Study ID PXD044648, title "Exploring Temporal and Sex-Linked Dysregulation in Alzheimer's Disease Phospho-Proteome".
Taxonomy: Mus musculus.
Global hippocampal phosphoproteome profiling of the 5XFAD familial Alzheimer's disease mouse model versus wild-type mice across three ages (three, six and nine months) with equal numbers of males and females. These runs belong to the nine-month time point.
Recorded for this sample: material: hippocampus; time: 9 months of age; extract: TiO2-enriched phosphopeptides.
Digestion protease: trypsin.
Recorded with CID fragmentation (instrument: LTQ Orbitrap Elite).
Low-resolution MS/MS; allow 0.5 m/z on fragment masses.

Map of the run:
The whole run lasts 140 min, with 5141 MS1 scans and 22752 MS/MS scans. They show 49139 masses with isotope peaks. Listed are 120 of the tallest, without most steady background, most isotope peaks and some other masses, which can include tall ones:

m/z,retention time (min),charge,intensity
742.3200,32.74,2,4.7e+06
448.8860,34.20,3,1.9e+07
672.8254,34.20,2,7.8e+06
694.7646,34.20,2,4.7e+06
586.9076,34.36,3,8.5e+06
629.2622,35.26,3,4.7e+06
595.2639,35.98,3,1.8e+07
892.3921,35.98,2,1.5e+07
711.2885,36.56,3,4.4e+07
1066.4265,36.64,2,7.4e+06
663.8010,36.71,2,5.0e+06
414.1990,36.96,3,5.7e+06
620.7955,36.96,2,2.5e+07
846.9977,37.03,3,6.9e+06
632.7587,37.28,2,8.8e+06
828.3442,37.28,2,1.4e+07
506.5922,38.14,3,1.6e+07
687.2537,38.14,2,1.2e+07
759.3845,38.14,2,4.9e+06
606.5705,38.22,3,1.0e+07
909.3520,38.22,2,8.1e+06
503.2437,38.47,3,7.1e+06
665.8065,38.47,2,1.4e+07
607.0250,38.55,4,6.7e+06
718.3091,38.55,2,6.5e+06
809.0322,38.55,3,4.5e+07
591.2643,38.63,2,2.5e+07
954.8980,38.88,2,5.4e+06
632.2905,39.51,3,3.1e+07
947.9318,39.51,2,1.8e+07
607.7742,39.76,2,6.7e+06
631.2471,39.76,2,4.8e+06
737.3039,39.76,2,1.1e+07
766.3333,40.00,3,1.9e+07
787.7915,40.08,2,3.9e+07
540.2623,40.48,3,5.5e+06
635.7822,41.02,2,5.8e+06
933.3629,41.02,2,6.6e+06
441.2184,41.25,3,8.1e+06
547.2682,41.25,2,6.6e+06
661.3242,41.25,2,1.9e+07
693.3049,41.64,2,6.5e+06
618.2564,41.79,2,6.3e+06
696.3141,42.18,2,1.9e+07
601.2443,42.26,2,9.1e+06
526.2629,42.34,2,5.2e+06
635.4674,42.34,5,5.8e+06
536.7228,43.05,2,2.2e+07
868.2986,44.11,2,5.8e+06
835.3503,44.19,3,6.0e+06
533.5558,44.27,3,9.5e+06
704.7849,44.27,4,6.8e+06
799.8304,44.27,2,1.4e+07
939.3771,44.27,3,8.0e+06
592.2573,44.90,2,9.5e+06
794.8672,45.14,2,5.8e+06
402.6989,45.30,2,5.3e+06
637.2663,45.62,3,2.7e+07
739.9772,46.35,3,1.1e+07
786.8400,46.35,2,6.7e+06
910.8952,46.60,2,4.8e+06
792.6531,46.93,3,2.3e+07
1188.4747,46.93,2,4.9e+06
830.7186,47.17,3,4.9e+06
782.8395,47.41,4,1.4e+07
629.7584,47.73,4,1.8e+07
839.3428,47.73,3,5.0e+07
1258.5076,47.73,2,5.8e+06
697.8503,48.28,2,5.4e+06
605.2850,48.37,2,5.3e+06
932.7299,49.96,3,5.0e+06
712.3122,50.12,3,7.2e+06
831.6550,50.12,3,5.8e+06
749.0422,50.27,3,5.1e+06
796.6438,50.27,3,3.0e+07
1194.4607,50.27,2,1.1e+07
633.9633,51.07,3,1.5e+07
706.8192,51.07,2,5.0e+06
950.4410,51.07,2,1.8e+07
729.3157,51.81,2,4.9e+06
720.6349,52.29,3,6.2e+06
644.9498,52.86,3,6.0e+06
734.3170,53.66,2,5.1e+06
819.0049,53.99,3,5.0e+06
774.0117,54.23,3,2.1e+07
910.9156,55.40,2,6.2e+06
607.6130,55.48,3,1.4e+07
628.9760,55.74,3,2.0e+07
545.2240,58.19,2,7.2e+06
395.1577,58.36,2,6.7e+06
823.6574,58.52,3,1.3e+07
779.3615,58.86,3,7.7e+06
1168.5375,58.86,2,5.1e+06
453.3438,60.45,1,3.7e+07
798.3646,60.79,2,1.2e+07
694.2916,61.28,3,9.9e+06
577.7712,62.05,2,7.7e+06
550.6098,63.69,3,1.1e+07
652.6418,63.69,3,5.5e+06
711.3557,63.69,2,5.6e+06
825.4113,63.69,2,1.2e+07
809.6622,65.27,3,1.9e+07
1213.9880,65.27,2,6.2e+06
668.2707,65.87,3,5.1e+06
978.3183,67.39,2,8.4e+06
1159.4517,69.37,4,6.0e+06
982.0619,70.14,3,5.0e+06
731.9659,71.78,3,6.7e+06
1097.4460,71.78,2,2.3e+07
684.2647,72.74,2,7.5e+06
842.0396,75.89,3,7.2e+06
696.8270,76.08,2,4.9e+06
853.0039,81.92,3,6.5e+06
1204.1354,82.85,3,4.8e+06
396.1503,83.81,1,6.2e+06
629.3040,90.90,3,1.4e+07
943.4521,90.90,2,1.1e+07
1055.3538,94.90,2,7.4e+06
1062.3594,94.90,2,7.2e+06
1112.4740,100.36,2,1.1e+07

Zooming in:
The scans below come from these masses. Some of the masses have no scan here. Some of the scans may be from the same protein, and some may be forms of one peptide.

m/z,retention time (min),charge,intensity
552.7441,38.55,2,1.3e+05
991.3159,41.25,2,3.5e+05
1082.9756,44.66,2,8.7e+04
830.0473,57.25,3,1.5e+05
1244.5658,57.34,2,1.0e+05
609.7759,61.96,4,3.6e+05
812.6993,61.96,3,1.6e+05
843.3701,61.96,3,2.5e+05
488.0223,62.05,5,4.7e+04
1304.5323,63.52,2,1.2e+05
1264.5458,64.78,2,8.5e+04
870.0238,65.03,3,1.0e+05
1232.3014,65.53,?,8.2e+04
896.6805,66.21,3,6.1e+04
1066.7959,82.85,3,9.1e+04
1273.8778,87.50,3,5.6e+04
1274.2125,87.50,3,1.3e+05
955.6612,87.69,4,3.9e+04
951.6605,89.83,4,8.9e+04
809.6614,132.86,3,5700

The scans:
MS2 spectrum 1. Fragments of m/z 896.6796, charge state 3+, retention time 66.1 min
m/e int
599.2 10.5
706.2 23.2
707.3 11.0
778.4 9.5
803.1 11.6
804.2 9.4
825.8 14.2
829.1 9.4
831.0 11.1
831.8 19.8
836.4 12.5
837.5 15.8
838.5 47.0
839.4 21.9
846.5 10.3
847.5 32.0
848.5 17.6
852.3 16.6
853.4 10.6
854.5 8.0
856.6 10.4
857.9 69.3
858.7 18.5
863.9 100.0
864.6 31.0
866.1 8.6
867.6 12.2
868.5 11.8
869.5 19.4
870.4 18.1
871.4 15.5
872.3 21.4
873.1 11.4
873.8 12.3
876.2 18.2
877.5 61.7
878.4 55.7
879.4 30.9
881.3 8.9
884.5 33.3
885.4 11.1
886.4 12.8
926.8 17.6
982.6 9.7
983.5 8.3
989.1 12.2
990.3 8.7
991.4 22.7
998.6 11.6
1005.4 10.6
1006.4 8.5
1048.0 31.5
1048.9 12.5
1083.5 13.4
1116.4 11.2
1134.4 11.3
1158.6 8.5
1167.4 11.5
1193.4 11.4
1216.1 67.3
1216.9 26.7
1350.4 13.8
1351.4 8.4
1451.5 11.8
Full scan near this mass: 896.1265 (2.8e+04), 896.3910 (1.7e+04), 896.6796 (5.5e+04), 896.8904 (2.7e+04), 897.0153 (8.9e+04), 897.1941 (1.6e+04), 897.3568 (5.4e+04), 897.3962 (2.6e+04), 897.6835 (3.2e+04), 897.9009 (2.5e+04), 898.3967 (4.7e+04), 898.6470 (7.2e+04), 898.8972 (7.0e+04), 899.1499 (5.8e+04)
Peptide call: GSLPPAALES[Phospho]SDS[Phospho]TNT[Phospho]TIEDEDAK
P(correct): 10%
Lower-ranked matches: GSLPPAALES[Phospho]SDS[Phospho]TNTT[Phospho]IEDEDAK [10%]; GSLPPAALES[Phospho]SDSTNT[Phospho]T[Phospho]IEDEDAK [5%]; GSLPPAALESS[Phospho]DS[Phospho]TNT[Phospho]TIEDEDAK [5%]
The peaks do not settle the modification site.
Source protein: a variant or close relative of Calcium/calmodulin-dependent protein kinase type II subunit beta (Camk2b, P28652), if the peptide is right
Fragment matches under the best match:
706.2	y6+
991.4	y16++
1048.0	y17++
1216.1	y21++
836.4	b9+
886.4	b17-H3PO4++
1083.5	y18++ or y9-H2O+
1167.4	y20++ or y21-H3PO4++
863.9	precursor-H3PO4+++

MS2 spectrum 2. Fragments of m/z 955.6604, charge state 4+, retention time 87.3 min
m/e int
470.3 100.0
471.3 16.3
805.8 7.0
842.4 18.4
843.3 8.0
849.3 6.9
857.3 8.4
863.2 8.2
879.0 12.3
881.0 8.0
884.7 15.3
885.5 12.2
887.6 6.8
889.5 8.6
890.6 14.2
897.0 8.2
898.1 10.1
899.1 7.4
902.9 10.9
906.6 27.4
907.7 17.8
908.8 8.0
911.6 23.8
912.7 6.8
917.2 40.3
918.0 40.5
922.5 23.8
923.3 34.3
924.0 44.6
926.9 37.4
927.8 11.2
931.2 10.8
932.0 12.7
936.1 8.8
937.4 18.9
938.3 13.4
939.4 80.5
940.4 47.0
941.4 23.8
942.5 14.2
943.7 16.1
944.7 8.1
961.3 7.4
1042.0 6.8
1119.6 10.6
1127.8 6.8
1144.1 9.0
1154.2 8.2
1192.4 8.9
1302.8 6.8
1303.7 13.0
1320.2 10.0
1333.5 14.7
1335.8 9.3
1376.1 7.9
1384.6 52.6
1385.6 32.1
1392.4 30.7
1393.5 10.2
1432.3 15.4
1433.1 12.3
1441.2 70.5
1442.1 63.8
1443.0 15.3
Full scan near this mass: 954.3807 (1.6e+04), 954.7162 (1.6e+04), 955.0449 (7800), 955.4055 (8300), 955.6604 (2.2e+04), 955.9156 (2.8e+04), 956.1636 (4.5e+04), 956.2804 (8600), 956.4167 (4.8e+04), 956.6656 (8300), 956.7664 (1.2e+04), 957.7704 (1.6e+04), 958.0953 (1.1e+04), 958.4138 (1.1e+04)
Peptide call: GHDLS[Phospho]PLAS[Phospho]DILTNTSGSM[Oxidation]DEGDDYLPPTTPAVEK
P(correct): 10%
Lower-ranked matches: GHDLS[Phospho]PLASDILTNTS[Phospho]GSM[Oxidation]DEGDDYLPPTTPAVEK [10%]; GHDLS[Phospho]PLASDILTNTSGS[Phospho]M[Oxidation]DEGDDYLPPTTPAVEK [10%]
The peaks do not settle the modification site.
Source protein: Microtubule-associated protein 2 (Map2, P20357), if the peptide is right
Fragment matches under the best match:
842.4	y8+
939.4	y9+
470.3	y9++
1302.8	b24++
1384.6	b25++
1441.2	b26++
922.5	y9-NH3+
911.6	b17-H2O++
1335.8	b25-H3PO4++
1432.3	b26-H2O++
931.2	precursor-H3PO4++++
843.3	y8+ isotope
940.4	y9+ isotope

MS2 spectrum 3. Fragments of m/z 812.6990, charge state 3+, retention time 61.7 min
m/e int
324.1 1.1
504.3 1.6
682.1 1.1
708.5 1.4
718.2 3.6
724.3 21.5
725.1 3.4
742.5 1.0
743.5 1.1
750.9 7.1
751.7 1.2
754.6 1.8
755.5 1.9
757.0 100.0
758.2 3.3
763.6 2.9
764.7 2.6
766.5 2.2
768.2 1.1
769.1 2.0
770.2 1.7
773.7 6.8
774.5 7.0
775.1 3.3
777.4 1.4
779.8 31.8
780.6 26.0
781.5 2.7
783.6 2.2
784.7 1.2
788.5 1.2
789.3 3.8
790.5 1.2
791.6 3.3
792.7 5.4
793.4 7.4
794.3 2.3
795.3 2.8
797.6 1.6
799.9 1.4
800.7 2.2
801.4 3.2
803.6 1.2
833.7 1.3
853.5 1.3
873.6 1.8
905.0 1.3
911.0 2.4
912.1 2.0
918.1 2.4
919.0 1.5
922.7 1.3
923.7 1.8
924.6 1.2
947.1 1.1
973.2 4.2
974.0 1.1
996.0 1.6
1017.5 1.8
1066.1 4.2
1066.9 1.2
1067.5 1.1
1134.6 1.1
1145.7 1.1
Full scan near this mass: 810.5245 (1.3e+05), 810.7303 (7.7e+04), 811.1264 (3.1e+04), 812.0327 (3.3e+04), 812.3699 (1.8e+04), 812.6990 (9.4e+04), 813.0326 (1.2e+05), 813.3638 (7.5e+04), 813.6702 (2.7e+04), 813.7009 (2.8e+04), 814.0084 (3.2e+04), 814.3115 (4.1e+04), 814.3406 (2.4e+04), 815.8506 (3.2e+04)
Peptide call: APHWTSASLTEAAAHPHS[Phospho]PEMK
P(correct): 90%
Source protein: Microtubule-associated protein 2 (Map2, P20357)
Fragment matches:
973.2	y18++
1066.1	y19++
757.0	y20+++
766.5	b15++
724.3	y20-H3PO4+++
918.1	b18-H3PO4++
779.8	precursor-H3PO4+++

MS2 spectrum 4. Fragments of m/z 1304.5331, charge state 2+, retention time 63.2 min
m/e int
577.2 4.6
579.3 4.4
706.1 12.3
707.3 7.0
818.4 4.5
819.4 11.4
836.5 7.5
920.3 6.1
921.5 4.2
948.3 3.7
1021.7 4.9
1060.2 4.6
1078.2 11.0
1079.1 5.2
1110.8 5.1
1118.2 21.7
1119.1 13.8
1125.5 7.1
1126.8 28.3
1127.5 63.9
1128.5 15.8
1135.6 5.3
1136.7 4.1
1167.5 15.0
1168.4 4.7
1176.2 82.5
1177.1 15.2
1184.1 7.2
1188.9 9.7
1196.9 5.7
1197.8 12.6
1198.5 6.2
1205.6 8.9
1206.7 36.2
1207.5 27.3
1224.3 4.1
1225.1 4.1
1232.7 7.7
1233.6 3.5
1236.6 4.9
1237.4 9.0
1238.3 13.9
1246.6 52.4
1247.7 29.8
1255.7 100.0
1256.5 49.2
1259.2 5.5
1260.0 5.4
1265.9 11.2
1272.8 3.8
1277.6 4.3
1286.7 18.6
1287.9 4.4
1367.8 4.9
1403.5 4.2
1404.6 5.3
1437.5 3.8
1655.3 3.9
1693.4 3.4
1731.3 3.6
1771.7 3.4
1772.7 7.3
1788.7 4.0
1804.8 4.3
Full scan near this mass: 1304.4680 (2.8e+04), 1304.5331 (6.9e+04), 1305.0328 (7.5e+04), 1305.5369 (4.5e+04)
Peptide call: GSLPPAALES[Phospho]SDS[Phospho]TNTTIEDEDAK
P(correct): 50%
Lower-ranked matches: GSLPPAALESS[Phospho]DS[Phospho]TNTTIEDEDAK [30%]; GSLPPAALES[Phospho]SDST[Phospho]NTTIEDEDAK [5%]
The peaks do not settle the modification site.
Source protein: a variant or close relative of Calcium/calmodulin-dependent protein kinase type II subunit beta (Camk2b, P28652)
Fragment matches under the best match:
577.2	y5+
706.1	y6+
819.4	y7+
920.3	y8+
1021.7	y9+
1135.6	y10+
1236.6	y11+
1403.5	y12+
1127.5	y20++
1176.2	y21++
1232.7	y22++
836.5	b9+
1205.6	b12+
818.4	b9-H2O+
1771.7	b17-H2O+
1804.8	b18-H3PO4+
1255.7	precursor-H3PO4++
921.5	y8+ isotope
1136.7	y10+ isotope

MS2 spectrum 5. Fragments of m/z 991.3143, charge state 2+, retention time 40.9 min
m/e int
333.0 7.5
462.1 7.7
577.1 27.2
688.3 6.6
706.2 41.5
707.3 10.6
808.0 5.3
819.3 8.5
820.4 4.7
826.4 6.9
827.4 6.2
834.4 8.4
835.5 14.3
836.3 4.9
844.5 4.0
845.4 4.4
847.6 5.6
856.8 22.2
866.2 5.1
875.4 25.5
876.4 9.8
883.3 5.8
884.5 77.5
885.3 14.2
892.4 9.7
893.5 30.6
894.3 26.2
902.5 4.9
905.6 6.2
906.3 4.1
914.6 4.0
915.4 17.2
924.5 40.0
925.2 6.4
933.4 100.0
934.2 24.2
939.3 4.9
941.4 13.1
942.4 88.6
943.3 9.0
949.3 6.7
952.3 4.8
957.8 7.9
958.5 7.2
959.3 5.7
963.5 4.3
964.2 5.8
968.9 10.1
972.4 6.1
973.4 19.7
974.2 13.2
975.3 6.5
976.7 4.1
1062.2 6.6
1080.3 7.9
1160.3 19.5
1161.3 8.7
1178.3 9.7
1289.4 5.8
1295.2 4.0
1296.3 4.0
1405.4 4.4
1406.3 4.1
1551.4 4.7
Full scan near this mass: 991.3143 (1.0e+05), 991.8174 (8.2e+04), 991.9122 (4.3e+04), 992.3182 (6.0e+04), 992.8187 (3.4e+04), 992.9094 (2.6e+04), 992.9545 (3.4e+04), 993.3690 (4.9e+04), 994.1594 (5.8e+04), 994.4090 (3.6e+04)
Peptide call: ESS[Phospho]DS[Phospho]T[Phospho]NTTIEDEDAK
P(correct): 25%
Lower-ranked matches: ESS[Phospho]DS[Phospho]TNT[Phospho]TIEDEDAK [10%]; ESS[Phospho]DS[Phospho]TNTT[Phospho]IEDEDAK [10%]; ESS[Phospho]DST[Phospho]NT[Phospho]TIEDEDAK [5%]
The peaks do not settle the modification site.
Source protein: Calcium/calmodulin-dependent protein kinase type II subunit beta (Camk2b, P28652), if the peptide is right
Fragment matches under the best match:
333.0	y3+
462.1	y4+
577.1	y5+
706.2	y6+
819.3	y7+
883.3	y14++
1062.2	b8+
1405.4	b11+
688.3	y6-H2O+
902.5	y8-H2O+
834.4	y14-H3PO4++
964.2	b8-H3PO4+
1178.3	b10-H3PO4+
1551.4	b13-H3PO4+
942.4	precursor-H3PO4++
707.3	y6+ isotope
820.4	y7+ isotope
1406.3	b11+ isotope

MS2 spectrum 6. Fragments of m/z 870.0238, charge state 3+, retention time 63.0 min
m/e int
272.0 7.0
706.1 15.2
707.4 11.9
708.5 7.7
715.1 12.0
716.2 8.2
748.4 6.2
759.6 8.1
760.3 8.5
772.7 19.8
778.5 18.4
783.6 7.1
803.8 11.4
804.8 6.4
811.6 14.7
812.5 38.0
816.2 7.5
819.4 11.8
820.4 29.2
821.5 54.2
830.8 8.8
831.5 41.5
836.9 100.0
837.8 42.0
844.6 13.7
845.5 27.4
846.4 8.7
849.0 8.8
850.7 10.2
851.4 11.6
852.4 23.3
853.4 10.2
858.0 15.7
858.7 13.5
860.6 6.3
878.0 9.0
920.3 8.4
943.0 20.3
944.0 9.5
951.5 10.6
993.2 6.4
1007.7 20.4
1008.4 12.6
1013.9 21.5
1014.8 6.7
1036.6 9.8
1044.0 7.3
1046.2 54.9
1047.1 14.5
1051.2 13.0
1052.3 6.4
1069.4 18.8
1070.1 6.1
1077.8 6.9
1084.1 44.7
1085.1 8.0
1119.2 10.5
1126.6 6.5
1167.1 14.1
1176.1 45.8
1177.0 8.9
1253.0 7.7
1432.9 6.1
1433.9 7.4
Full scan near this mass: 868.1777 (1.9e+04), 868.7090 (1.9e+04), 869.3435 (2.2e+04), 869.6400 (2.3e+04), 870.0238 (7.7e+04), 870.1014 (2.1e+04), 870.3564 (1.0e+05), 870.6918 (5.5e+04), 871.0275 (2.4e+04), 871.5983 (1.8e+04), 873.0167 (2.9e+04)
Peptide call: GSLPPAALES[Phospho]SDS[Phospho]TNTTIEDEDAK
P(correct): 15%
Lower-ranked matches: GSLPPAALES[Phospho]SDST[Phospho]NTTIEDEDAK [10%]; GSLPPAALESS[Phospho]DS[Phospho]TNTTIEDEDAK [10%]; GSLPPAALES[Phospho]SDSTNT[Phospho]TIEDEDAK [10%]
The peaks do not settle the modification site.
Source protein: a variant or close relative of Calcium/calmodulin-dependent protein kinase type II subunit beta (Camk2b, P28652), if the peptide is right
Fragment matches under the best match:
706.1	y6+
819.4	y7+
920.3	y8+
951.5	y16++
1176.1	y21++
878.0	y15-H2O++
1070.1	y19-H2O++
1167.1	y21-H2O++
1007.7	b19-H2O++ or y17++

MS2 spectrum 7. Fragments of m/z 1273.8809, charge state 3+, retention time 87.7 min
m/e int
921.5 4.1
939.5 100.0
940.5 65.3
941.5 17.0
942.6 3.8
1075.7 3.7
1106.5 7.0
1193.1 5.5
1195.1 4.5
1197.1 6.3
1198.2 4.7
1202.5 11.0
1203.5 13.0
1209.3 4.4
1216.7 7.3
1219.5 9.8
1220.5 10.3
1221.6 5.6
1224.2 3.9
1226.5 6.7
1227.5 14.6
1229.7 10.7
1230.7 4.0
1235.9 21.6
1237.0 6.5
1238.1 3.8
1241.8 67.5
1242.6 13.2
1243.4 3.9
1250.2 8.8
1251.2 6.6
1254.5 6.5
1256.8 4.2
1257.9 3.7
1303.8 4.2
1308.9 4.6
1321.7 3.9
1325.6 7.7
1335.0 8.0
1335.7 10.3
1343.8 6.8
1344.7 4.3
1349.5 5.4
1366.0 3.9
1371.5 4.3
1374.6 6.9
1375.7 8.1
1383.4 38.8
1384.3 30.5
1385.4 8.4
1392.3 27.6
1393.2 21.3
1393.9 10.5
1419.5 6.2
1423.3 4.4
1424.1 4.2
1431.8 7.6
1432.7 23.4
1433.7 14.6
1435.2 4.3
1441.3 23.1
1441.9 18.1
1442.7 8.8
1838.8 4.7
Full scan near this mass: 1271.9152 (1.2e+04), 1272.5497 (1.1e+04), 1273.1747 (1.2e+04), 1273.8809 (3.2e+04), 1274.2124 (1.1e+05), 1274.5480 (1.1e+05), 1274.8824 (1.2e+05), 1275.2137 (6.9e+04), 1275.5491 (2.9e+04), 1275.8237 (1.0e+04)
Peptide call: GHDLSPLASDILTNTS[Phospho]GS[Phospho]M[Oxidation]DEGDDYLPPTTPAVEK
P(correct): 15%
Lower-ranked matches: GHDLSPLASDILTNT[Phospho]SGS[Phospho]M[Oxidation]DEGDDYLPPTTPAVEK [5%]; GHDLSPLASDILTNT[Phospho]S[Phospho]GSM[Oxidation]DEGDDYLPPTTPAVEK [5%]
The peaks do not settle the modification site.
Source protein: Microtubule-associated protein 2 (Map2, P20357), if the peptide is right
Fragment matches under the best match:
939.5	y9+
1106.5	b11+
1219.5	b12+
1441.3	b26++
921.5	y9-H2O+
1335.7	b25-H3PO4++
1375.7	b25-H2O++
1392.3	b26-H3PO4++
940.5	y9+ isotope

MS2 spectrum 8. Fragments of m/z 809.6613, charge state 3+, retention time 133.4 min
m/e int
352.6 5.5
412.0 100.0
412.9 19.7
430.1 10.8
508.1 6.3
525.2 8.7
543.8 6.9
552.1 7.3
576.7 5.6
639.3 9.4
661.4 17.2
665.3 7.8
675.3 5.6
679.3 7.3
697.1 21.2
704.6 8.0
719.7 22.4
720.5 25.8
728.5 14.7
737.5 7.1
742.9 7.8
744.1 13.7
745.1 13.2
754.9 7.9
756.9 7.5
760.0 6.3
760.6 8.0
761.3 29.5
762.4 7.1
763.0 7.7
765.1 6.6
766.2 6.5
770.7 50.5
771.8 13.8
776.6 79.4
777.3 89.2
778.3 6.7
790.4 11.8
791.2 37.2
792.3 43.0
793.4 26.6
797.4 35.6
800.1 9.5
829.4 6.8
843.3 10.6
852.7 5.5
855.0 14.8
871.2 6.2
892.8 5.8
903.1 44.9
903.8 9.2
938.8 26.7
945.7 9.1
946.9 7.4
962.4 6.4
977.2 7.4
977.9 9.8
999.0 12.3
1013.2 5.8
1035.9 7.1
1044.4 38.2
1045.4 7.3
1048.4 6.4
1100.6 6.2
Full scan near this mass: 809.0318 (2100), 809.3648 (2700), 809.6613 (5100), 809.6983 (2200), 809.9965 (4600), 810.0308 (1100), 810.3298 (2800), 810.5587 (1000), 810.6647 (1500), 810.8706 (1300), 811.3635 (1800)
Peptide call: DGS[Phospho]PDAPAT[Phospho]PEKEEVAFSEYK
P(correct): 99%
Source protein: Microtubule-associated protein 2 (Map2, P20357)
Fragment matches:
744.1	y6+
843.3	y7+
903.1	y15++
938.8	y16++
1044.4	y18++
552.1	b5+
791.2	b8+
508.1	y4-H2O+
525.2	b6-H3PO4+
679.3	b13-H3PO4++
945.7	b18-H3PO4++
728.5	y12++ or b13++
777.3	precursor-H3PO4+++

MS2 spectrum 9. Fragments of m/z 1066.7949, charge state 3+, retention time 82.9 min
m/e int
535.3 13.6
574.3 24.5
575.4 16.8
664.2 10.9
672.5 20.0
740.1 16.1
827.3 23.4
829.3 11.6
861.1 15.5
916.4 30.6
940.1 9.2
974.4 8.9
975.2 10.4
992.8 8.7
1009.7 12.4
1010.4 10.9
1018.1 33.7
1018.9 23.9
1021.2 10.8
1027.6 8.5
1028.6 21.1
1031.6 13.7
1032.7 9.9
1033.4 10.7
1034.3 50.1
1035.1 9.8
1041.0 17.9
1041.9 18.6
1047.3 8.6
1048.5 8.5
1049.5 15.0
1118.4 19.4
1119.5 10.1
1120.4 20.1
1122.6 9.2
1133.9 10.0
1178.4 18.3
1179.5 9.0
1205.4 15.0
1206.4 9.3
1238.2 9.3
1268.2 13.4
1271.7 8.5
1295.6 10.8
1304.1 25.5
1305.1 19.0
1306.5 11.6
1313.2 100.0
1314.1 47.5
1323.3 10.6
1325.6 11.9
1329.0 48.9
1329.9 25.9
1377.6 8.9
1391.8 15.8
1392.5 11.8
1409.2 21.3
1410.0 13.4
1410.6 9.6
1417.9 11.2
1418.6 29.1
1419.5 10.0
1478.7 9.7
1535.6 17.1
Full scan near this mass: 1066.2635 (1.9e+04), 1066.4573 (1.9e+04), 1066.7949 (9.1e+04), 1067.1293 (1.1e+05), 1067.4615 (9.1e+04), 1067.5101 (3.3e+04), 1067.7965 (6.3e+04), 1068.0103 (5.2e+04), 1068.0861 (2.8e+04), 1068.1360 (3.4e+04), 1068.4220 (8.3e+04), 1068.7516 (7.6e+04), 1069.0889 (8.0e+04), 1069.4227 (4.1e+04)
Peptide call: YTVPLPS[Phospho]PVQDSENLSGESGSFYEGTDDK
P(correct): 90%
Lower-ranked matches: YTVPLPSPVQDS[Phospho]ENLSGESGSFYEGTDDK [5%]
The peaks do not settle the modification site.
Source protein: Microtubule-associated protein 2 (Map2, P20357)
Fragment matches under the best match:
535.3	y5+
664.2	y6+
827.3	y7+
974.4	y8+
1118.4	y10+
1205.4	y11+
1478.7	y14+
740.1	y14++
1313.2	y24++
574.3	b5+
861.1	b15++
1041.0	b19++
1268.2	b23++
1418.6	y26++ or y27-H3PO4++
1034.3	precursor-H3PO4+++
1119.5	y10+ isotope
1206.4	y11+ isotope

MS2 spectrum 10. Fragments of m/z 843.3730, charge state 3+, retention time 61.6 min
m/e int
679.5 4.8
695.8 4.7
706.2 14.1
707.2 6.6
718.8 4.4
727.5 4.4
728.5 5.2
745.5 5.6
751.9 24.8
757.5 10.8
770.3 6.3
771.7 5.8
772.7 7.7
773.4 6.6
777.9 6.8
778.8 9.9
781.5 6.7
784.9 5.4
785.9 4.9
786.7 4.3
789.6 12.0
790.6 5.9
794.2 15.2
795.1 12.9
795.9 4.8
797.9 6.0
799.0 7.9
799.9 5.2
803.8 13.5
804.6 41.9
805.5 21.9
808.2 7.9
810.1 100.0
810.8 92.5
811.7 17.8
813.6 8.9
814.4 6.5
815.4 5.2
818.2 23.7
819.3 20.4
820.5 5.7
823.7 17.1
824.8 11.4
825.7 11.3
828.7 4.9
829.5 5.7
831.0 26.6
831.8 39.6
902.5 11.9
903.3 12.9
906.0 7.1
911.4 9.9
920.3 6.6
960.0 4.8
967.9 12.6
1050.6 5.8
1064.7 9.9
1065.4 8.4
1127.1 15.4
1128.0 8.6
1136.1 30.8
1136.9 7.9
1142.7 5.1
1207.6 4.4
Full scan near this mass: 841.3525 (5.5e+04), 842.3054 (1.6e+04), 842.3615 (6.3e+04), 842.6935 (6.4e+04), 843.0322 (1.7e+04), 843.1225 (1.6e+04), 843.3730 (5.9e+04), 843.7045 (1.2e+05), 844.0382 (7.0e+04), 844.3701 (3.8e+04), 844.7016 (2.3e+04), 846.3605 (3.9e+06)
Peptide call: GSLPPAALESSDS[Phospho]TNTTIEDEDAK
P(correct): 25%
Lower-ranked matches: GSLPPAALES[Phospho]SDSTNTTIEDEDAK [25%]; GSLPPAALESS[Phospho]DSTNTTIEDEDAK [20%]; GSLPPAALESSDST[Phospho]NTTIEDEDAK [10%]
The peaks do not settle the modification site.
Source protein: a variant or close relative of Calcium/calmodulin-dependent protein kinase type II subunit beta (Camk2b, P28652)
Fragment matches under the best match:
706.2	y6+
920.3	y8+
803.8	y14++
911.4	y16++
1136.1	y21++
804.6	b16++
797.9	y15-H3PO4++
902.5	y8-H2O+ or y16-H2O++
707.2	y6+ isotope

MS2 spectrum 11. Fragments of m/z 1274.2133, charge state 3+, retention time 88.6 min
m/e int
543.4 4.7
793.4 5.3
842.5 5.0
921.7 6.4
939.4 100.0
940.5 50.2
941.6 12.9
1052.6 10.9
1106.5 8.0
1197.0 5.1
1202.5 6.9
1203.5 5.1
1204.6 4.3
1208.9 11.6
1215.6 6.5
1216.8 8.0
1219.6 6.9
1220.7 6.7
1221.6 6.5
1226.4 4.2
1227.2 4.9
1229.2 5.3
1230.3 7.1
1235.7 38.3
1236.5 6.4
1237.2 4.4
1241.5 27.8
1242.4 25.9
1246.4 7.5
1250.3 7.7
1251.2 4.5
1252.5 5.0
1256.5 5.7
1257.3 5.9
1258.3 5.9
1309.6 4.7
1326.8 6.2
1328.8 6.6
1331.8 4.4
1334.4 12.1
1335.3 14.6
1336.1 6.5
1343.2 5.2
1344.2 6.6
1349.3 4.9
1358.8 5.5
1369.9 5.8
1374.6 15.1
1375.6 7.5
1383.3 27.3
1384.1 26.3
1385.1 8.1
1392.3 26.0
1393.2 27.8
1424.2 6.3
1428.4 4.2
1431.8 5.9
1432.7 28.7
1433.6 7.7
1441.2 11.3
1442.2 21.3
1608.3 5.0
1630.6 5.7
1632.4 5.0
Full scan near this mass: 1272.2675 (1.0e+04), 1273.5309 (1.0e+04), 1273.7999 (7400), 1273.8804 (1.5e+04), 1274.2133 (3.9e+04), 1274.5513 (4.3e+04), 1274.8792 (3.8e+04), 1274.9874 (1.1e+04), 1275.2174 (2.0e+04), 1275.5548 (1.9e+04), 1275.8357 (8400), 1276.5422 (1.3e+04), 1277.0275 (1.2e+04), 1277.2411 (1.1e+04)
Peptide call: GHDLSPLASDILTNTS[Phospho]GS[Phospho]M[Oxidation]DEGDDYLPPTTPAVEK as its M+1 isotope
P(correct): 10%
Lower-ranked matches: GHDLSPLASDILTNT[Phospho]SGS[Phospho]M[Oxidation]DEGDDYLPPTTPAVEK as its M+1 isotope [5%]; GHDLSPLASDILTNT[Phospho]S[Phospho]GSM[Oxidation]DEGDDYLPPTTPAVEK as its M+1 isotope [5%]; GHDLSPLASDILT[Phospho]NTSGS[Phospho]M[Oxidation]DEGDDYLPPTTPAVEK as its M+1 isotope [5%]
The peaks do not settle the modification site.
Source protein: Microtubule-associated protein 2 (Map2, P20357), if the peptide is right
Fragment matches under the best match:
543.4	y5+
842.5	y8+
939.4	y9+
1052.6	y10+
1215.6	y11+
1106.5	b11+
1219.6	b12+
1441.2	b26++
1392.3	b26-H3PO4++
940.5	y9+ isotope
1220.7	b12+ isotope

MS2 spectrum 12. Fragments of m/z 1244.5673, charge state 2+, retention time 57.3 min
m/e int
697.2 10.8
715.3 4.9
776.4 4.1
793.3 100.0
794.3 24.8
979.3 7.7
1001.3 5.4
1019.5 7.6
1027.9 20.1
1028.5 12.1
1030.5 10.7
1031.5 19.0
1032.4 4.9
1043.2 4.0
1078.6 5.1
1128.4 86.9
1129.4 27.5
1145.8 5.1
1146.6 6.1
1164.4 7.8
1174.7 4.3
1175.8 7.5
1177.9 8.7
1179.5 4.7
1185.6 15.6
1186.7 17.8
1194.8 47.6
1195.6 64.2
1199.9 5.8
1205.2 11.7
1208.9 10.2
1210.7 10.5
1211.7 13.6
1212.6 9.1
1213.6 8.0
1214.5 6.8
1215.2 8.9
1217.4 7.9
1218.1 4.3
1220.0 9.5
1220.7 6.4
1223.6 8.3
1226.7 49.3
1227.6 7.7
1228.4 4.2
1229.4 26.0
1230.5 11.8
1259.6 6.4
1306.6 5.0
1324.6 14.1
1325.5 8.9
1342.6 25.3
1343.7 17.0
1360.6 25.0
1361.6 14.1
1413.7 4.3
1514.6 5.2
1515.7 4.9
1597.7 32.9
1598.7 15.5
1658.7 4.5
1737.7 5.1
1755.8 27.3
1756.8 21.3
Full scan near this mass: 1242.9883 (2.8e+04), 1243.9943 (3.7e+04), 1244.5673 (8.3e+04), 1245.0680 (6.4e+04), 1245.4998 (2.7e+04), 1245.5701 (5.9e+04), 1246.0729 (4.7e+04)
Peptide call: SGTSTPTTPGSTAITPGT[Phospho]PPSYSSR
P(correct): 90%
Source protein: Microtubule-associated protein 2 (Map2, P20357)
Fragment matches:
793.3	y7+
1031.5	y9+
1128.4	y10+
1229.4	y11+
1413.7	y13+
1658.7	y16+
1755.8	y17+
1027.9	y20++
1078.6	y21++
1146.6	b13+
1259.6	b14+
1360.6	b15+
776.4	y7-NH3+
1030.5	y10-H3PO4+
1324.6	y12-H2O+
1737.7	y17-H2O+
715.3	b8-H2O+
1597.7	b18-H3PO4+
1342.6	y12+ or b15-H2O+
1195.6	precursor-H3PO4++
794.3	y7+ isotope
1032.4	y9+ isotope
1129.4	y10+ isotope
1230.5	y11+ isotope
1361.6	b15+ isotope
1598.7	b18-H3PO4+ isotope
1756.8	y17+ isotope

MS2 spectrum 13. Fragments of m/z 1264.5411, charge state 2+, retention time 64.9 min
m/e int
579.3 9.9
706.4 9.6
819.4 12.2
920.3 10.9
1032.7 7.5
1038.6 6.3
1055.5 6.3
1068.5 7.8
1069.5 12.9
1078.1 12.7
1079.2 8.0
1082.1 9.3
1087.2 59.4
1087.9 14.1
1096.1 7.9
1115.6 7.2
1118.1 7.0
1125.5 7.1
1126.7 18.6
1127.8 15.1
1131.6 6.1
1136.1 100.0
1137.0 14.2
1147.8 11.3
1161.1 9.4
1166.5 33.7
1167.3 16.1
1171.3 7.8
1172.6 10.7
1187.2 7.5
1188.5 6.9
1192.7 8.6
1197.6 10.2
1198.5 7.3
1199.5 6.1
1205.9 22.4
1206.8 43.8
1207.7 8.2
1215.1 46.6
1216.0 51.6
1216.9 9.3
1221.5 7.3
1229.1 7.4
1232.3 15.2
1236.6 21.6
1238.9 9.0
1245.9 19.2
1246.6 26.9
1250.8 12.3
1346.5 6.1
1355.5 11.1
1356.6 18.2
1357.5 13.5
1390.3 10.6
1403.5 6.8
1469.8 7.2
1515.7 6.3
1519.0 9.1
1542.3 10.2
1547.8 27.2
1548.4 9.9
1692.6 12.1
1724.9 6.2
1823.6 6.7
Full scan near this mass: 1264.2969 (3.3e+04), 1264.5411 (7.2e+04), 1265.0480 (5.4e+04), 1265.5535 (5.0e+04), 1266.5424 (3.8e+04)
Peptide call: GSLPPAALESSDS[Phospho]TNTTIEDEDAK
P(correct): 45%
Lower-ranked matches: GSLPPAALESSDSTNT[Phospho]TIEDEDAK [20%]; GSLPPAALESSDST[Phospho]NTTIEDEDAK [5%]; GSLPPAALESS[Phospho]DSTNTTIEDEDAK [5%]
The peaks do not settle the modification site.
Source protein: a variant or close relative of Calcium/calmodulin-dependent protein kinase type II subunit beta (Camk2b, P28652), if the peptide is right
Fragment matches under the best match:
706.4	y6+
819.4	y7+
920.3	y8+
1236.6	y11+
1403.5	y12+
1692.6	y15+
1136.1	y21++
1192.7	y22++
1125.5	b12+
1038.6	y20-H3PO4++
1087.2	y21-H3PO4++
1187.2	y23-H3PO4++
1724.9	b18-H3PO4+
1216.0	precursor-H3PO4++

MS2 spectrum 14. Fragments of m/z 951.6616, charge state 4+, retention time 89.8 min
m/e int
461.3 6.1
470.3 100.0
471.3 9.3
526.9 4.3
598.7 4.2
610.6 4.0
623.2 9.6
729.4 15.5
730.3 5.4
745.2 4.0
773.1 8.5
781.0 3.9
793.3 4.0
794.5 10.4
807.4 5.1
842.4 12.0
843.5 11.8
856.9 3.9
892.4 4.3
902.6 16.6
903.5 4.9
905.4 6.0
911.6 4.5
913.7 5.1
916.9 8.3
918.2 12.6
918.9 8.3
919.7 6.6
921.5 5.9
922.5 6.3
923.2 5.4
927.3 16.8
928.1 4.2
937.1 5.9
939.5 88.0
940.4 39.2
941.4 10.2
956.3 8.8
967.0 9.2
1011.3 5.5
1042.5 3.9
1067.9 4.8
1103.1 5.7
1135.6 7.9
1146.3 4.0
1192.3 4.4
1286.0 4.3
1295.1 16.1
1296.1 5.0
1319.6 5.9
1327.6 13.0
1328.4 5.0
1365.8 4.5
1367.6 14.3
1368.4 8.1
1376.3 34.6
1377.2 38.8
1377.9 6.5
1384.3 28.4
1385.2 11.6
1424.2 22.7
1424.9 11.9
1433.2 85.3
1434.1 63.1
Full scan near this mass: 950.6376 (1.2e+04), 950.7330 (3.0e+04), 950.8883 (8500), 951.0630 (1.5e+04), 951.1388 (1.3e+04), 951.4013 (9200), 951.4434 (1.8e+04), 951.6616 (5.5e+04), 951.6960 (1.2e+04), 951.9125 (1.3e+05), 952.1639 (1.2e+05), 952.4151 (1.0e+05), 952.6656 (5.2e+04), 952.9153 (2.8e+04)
Peptide call: GHDLS[Phospho]PLASDILTNTS[Phospho]GSMDEGDDYLPPTTPAVEK
P(correct): 15%
Lower-ranked matches: GHDLS[Phospho]PLASDILTNTSGS[Phospho]MDEGDDYLPPTTPAVEK [10%]; GHDLS[Phospho]PLAS[Phospho]DILTNTSGSMDEGDDYLPPTTPAVEK [10%]; GHDLS[Phospho]PLASDILTNT[Phospho]SGSMDEGDDYLPPTTPAVEK [5%]
The peaks do not settle the modification site.
Source protein: Microtubule-associated protein 2 (Map2, P20357), if the peptide is right
Fragment matches under the best match:
842.4	y8+
939.5	y9+
470.3	y9++
526.9	y10++
1295.1	b24++
1376.3	b25++
1433.2	b26++
921.5	y9-H2O+
922.5	y9-NH3+
1327.6	b25-H3PO4++
1367.6	b25-H2O++
1384.3	b26-H3PO4++
927.3	precursor-H3PO4++++
940.4	y9+ isotope

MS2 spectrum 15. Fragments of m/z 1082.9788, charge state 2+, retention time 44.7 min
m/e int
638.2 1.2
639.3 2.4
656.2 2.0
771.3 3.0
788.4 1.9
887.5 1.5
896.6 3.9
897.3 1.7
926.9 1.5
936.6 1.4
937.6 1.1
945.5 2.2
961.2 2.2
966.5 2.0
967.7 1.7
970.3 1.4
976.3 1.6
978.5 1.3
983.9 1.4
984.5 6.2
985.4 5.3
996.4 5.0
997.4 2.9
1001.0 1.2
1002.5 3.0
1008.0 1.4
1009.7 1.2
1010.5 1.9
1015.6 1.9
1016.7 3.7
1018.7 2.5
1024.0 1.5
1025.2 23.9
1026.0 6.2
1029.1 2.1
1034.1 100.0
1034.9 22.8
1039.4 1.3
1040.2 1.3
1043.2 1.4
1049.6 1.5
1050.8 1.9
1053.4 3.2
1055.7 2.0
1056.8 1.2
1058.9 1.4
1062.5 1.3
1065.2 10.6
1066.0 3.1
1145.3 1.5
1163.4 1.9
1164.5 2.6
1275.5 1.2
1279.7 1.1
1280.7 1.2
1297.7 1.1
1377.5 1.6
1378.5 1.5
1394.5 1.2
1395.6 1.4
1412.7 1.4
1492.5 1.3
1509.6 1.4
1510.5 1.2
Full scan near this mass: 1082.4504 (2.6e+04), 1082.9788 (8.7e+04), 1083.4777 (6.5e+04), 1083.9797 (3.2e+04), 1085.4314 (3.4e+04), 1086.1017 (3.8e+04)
Peptide call: GSAQESLDTIS[Phospho]PKN[Deamidated]QHDEK
P(correct): 75%
Source protein: Microtubule-associated protein 2 (Map2, P20357), if the peptide is right
Fragment matches:
996.4	y8+
1002.5	b10+
945.5	b17++
1065.2	y9-H3PO4+
966.5	y16-H2O++
984.5	b10-H2O+
896.6	b17-H3PO4++
1034.1	precursor-H3PO4++
997.4	y8+ isotope
1066.0	y9-H3PO4+ isotope

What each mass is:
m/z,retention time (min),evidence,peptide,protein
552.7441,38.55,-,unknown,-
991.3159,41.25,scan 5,ESS[Phospho]DS[Phospho]T[Phospho]NTTIEDEDAK (only a guess),"Camk2b, if the peptide is right"
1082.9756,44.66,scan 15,GSAQESLDTIS[Phospho]PKN[Deamidated]QHDEK (uncertain),"Map2, if the peptide is right"
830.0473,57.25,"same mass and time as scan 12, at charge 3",SGTSTPTTPGSTAITPGT[Phospho]PPSYSSR,Map2
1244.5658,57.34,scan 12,SGTSTPTTPGSTAITPGT[Phospho]PPSYSSR,Map2
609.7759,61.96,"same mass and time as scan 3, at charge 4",APHWTSASLTEAAAHPHS[Phospho]PEMK,Map2
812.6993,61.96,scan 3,APHWTSASLTEAAAHPHS[Phospho]PEMK,Map2
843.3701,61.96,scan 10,GSLPPAALESSDS[Phospho]TNTTIEDEDAK (site uncertain),a variant or close relative of Camk2b
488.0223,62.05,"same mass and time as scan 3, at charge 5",APHWTSASLTEAAAHPHS[Phospho]PEMK,Map2
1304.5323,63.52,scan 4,GSLPPAALES[Phospho]SDS[Phospho]TNTTIEDEDAK (site uncertain),a variant or close relative of Camk2b
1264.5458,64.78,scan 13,GSLPPAALESSDS[Phospho]TNTTIEDEDAK (only a guess),"a variant or close relative of Camk2b, if the peptide is right"
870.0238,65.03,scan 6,GSLPPAALES[Phospho]SDS[Phospho]TNTTIEDEDAK (only a guess),"a variant or close relative of Camk2b, if the peptide is right"
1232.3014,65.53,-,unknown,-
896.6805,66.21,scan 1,GSLPPAALES[Phospho]SDS[Phospho]TNT[Phospho]TIEDEDAK (only a guess),"a variant or close relative of Camk2b, if the peptide is right"
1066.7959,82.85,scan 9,YTVPLPS[Phospho]PVQDSENLSGESGSFYEGTDDK (site uncertain),Map2
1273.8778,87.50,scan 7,GHDLSPLASDILTNTS[Phospho]GS[Phospho]M[Oxidation]DEGDDYLPPTTPAVEK (only a guess),"Map2, if the peptide is right"
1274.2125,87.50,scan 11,GHDLSPLASDILTNTS[Phospho]GS[Phospho]M[Oxidation]DEGDDYLPPTTPAVEK as its M+1 isotope (only a guess),"Map2, if the peptide is right"
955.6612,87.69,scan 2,GHDLS[Phospho]PLAS[Phospho]DILTNTSGSM[Oxidation]DEGDDYLPPTTPAVEK (only a guess),"Map2, if the peptide is right"
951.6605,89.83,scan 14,GHDLS[Phospho]PLASDILTNTS[Phospho]GSMDEGDDYLPPTTPAVEK (only a guess),"Map2, if the peptide is right"
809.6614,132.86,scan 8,DGS[Phospho]PDAPAT[Phospho]PEKEEVAFSEYK,Map2

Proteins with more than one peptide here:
- Scans 3, 8, 9 and 12: 4 peptides of Microtubule-associated protein 2 (Map2, P20357). These scans cover residues 11-32, 877-905, 1350-1370 and 1592-1616 of its 1828 residues. Scans 2, 7, 11, 14 and 15 may belong here too.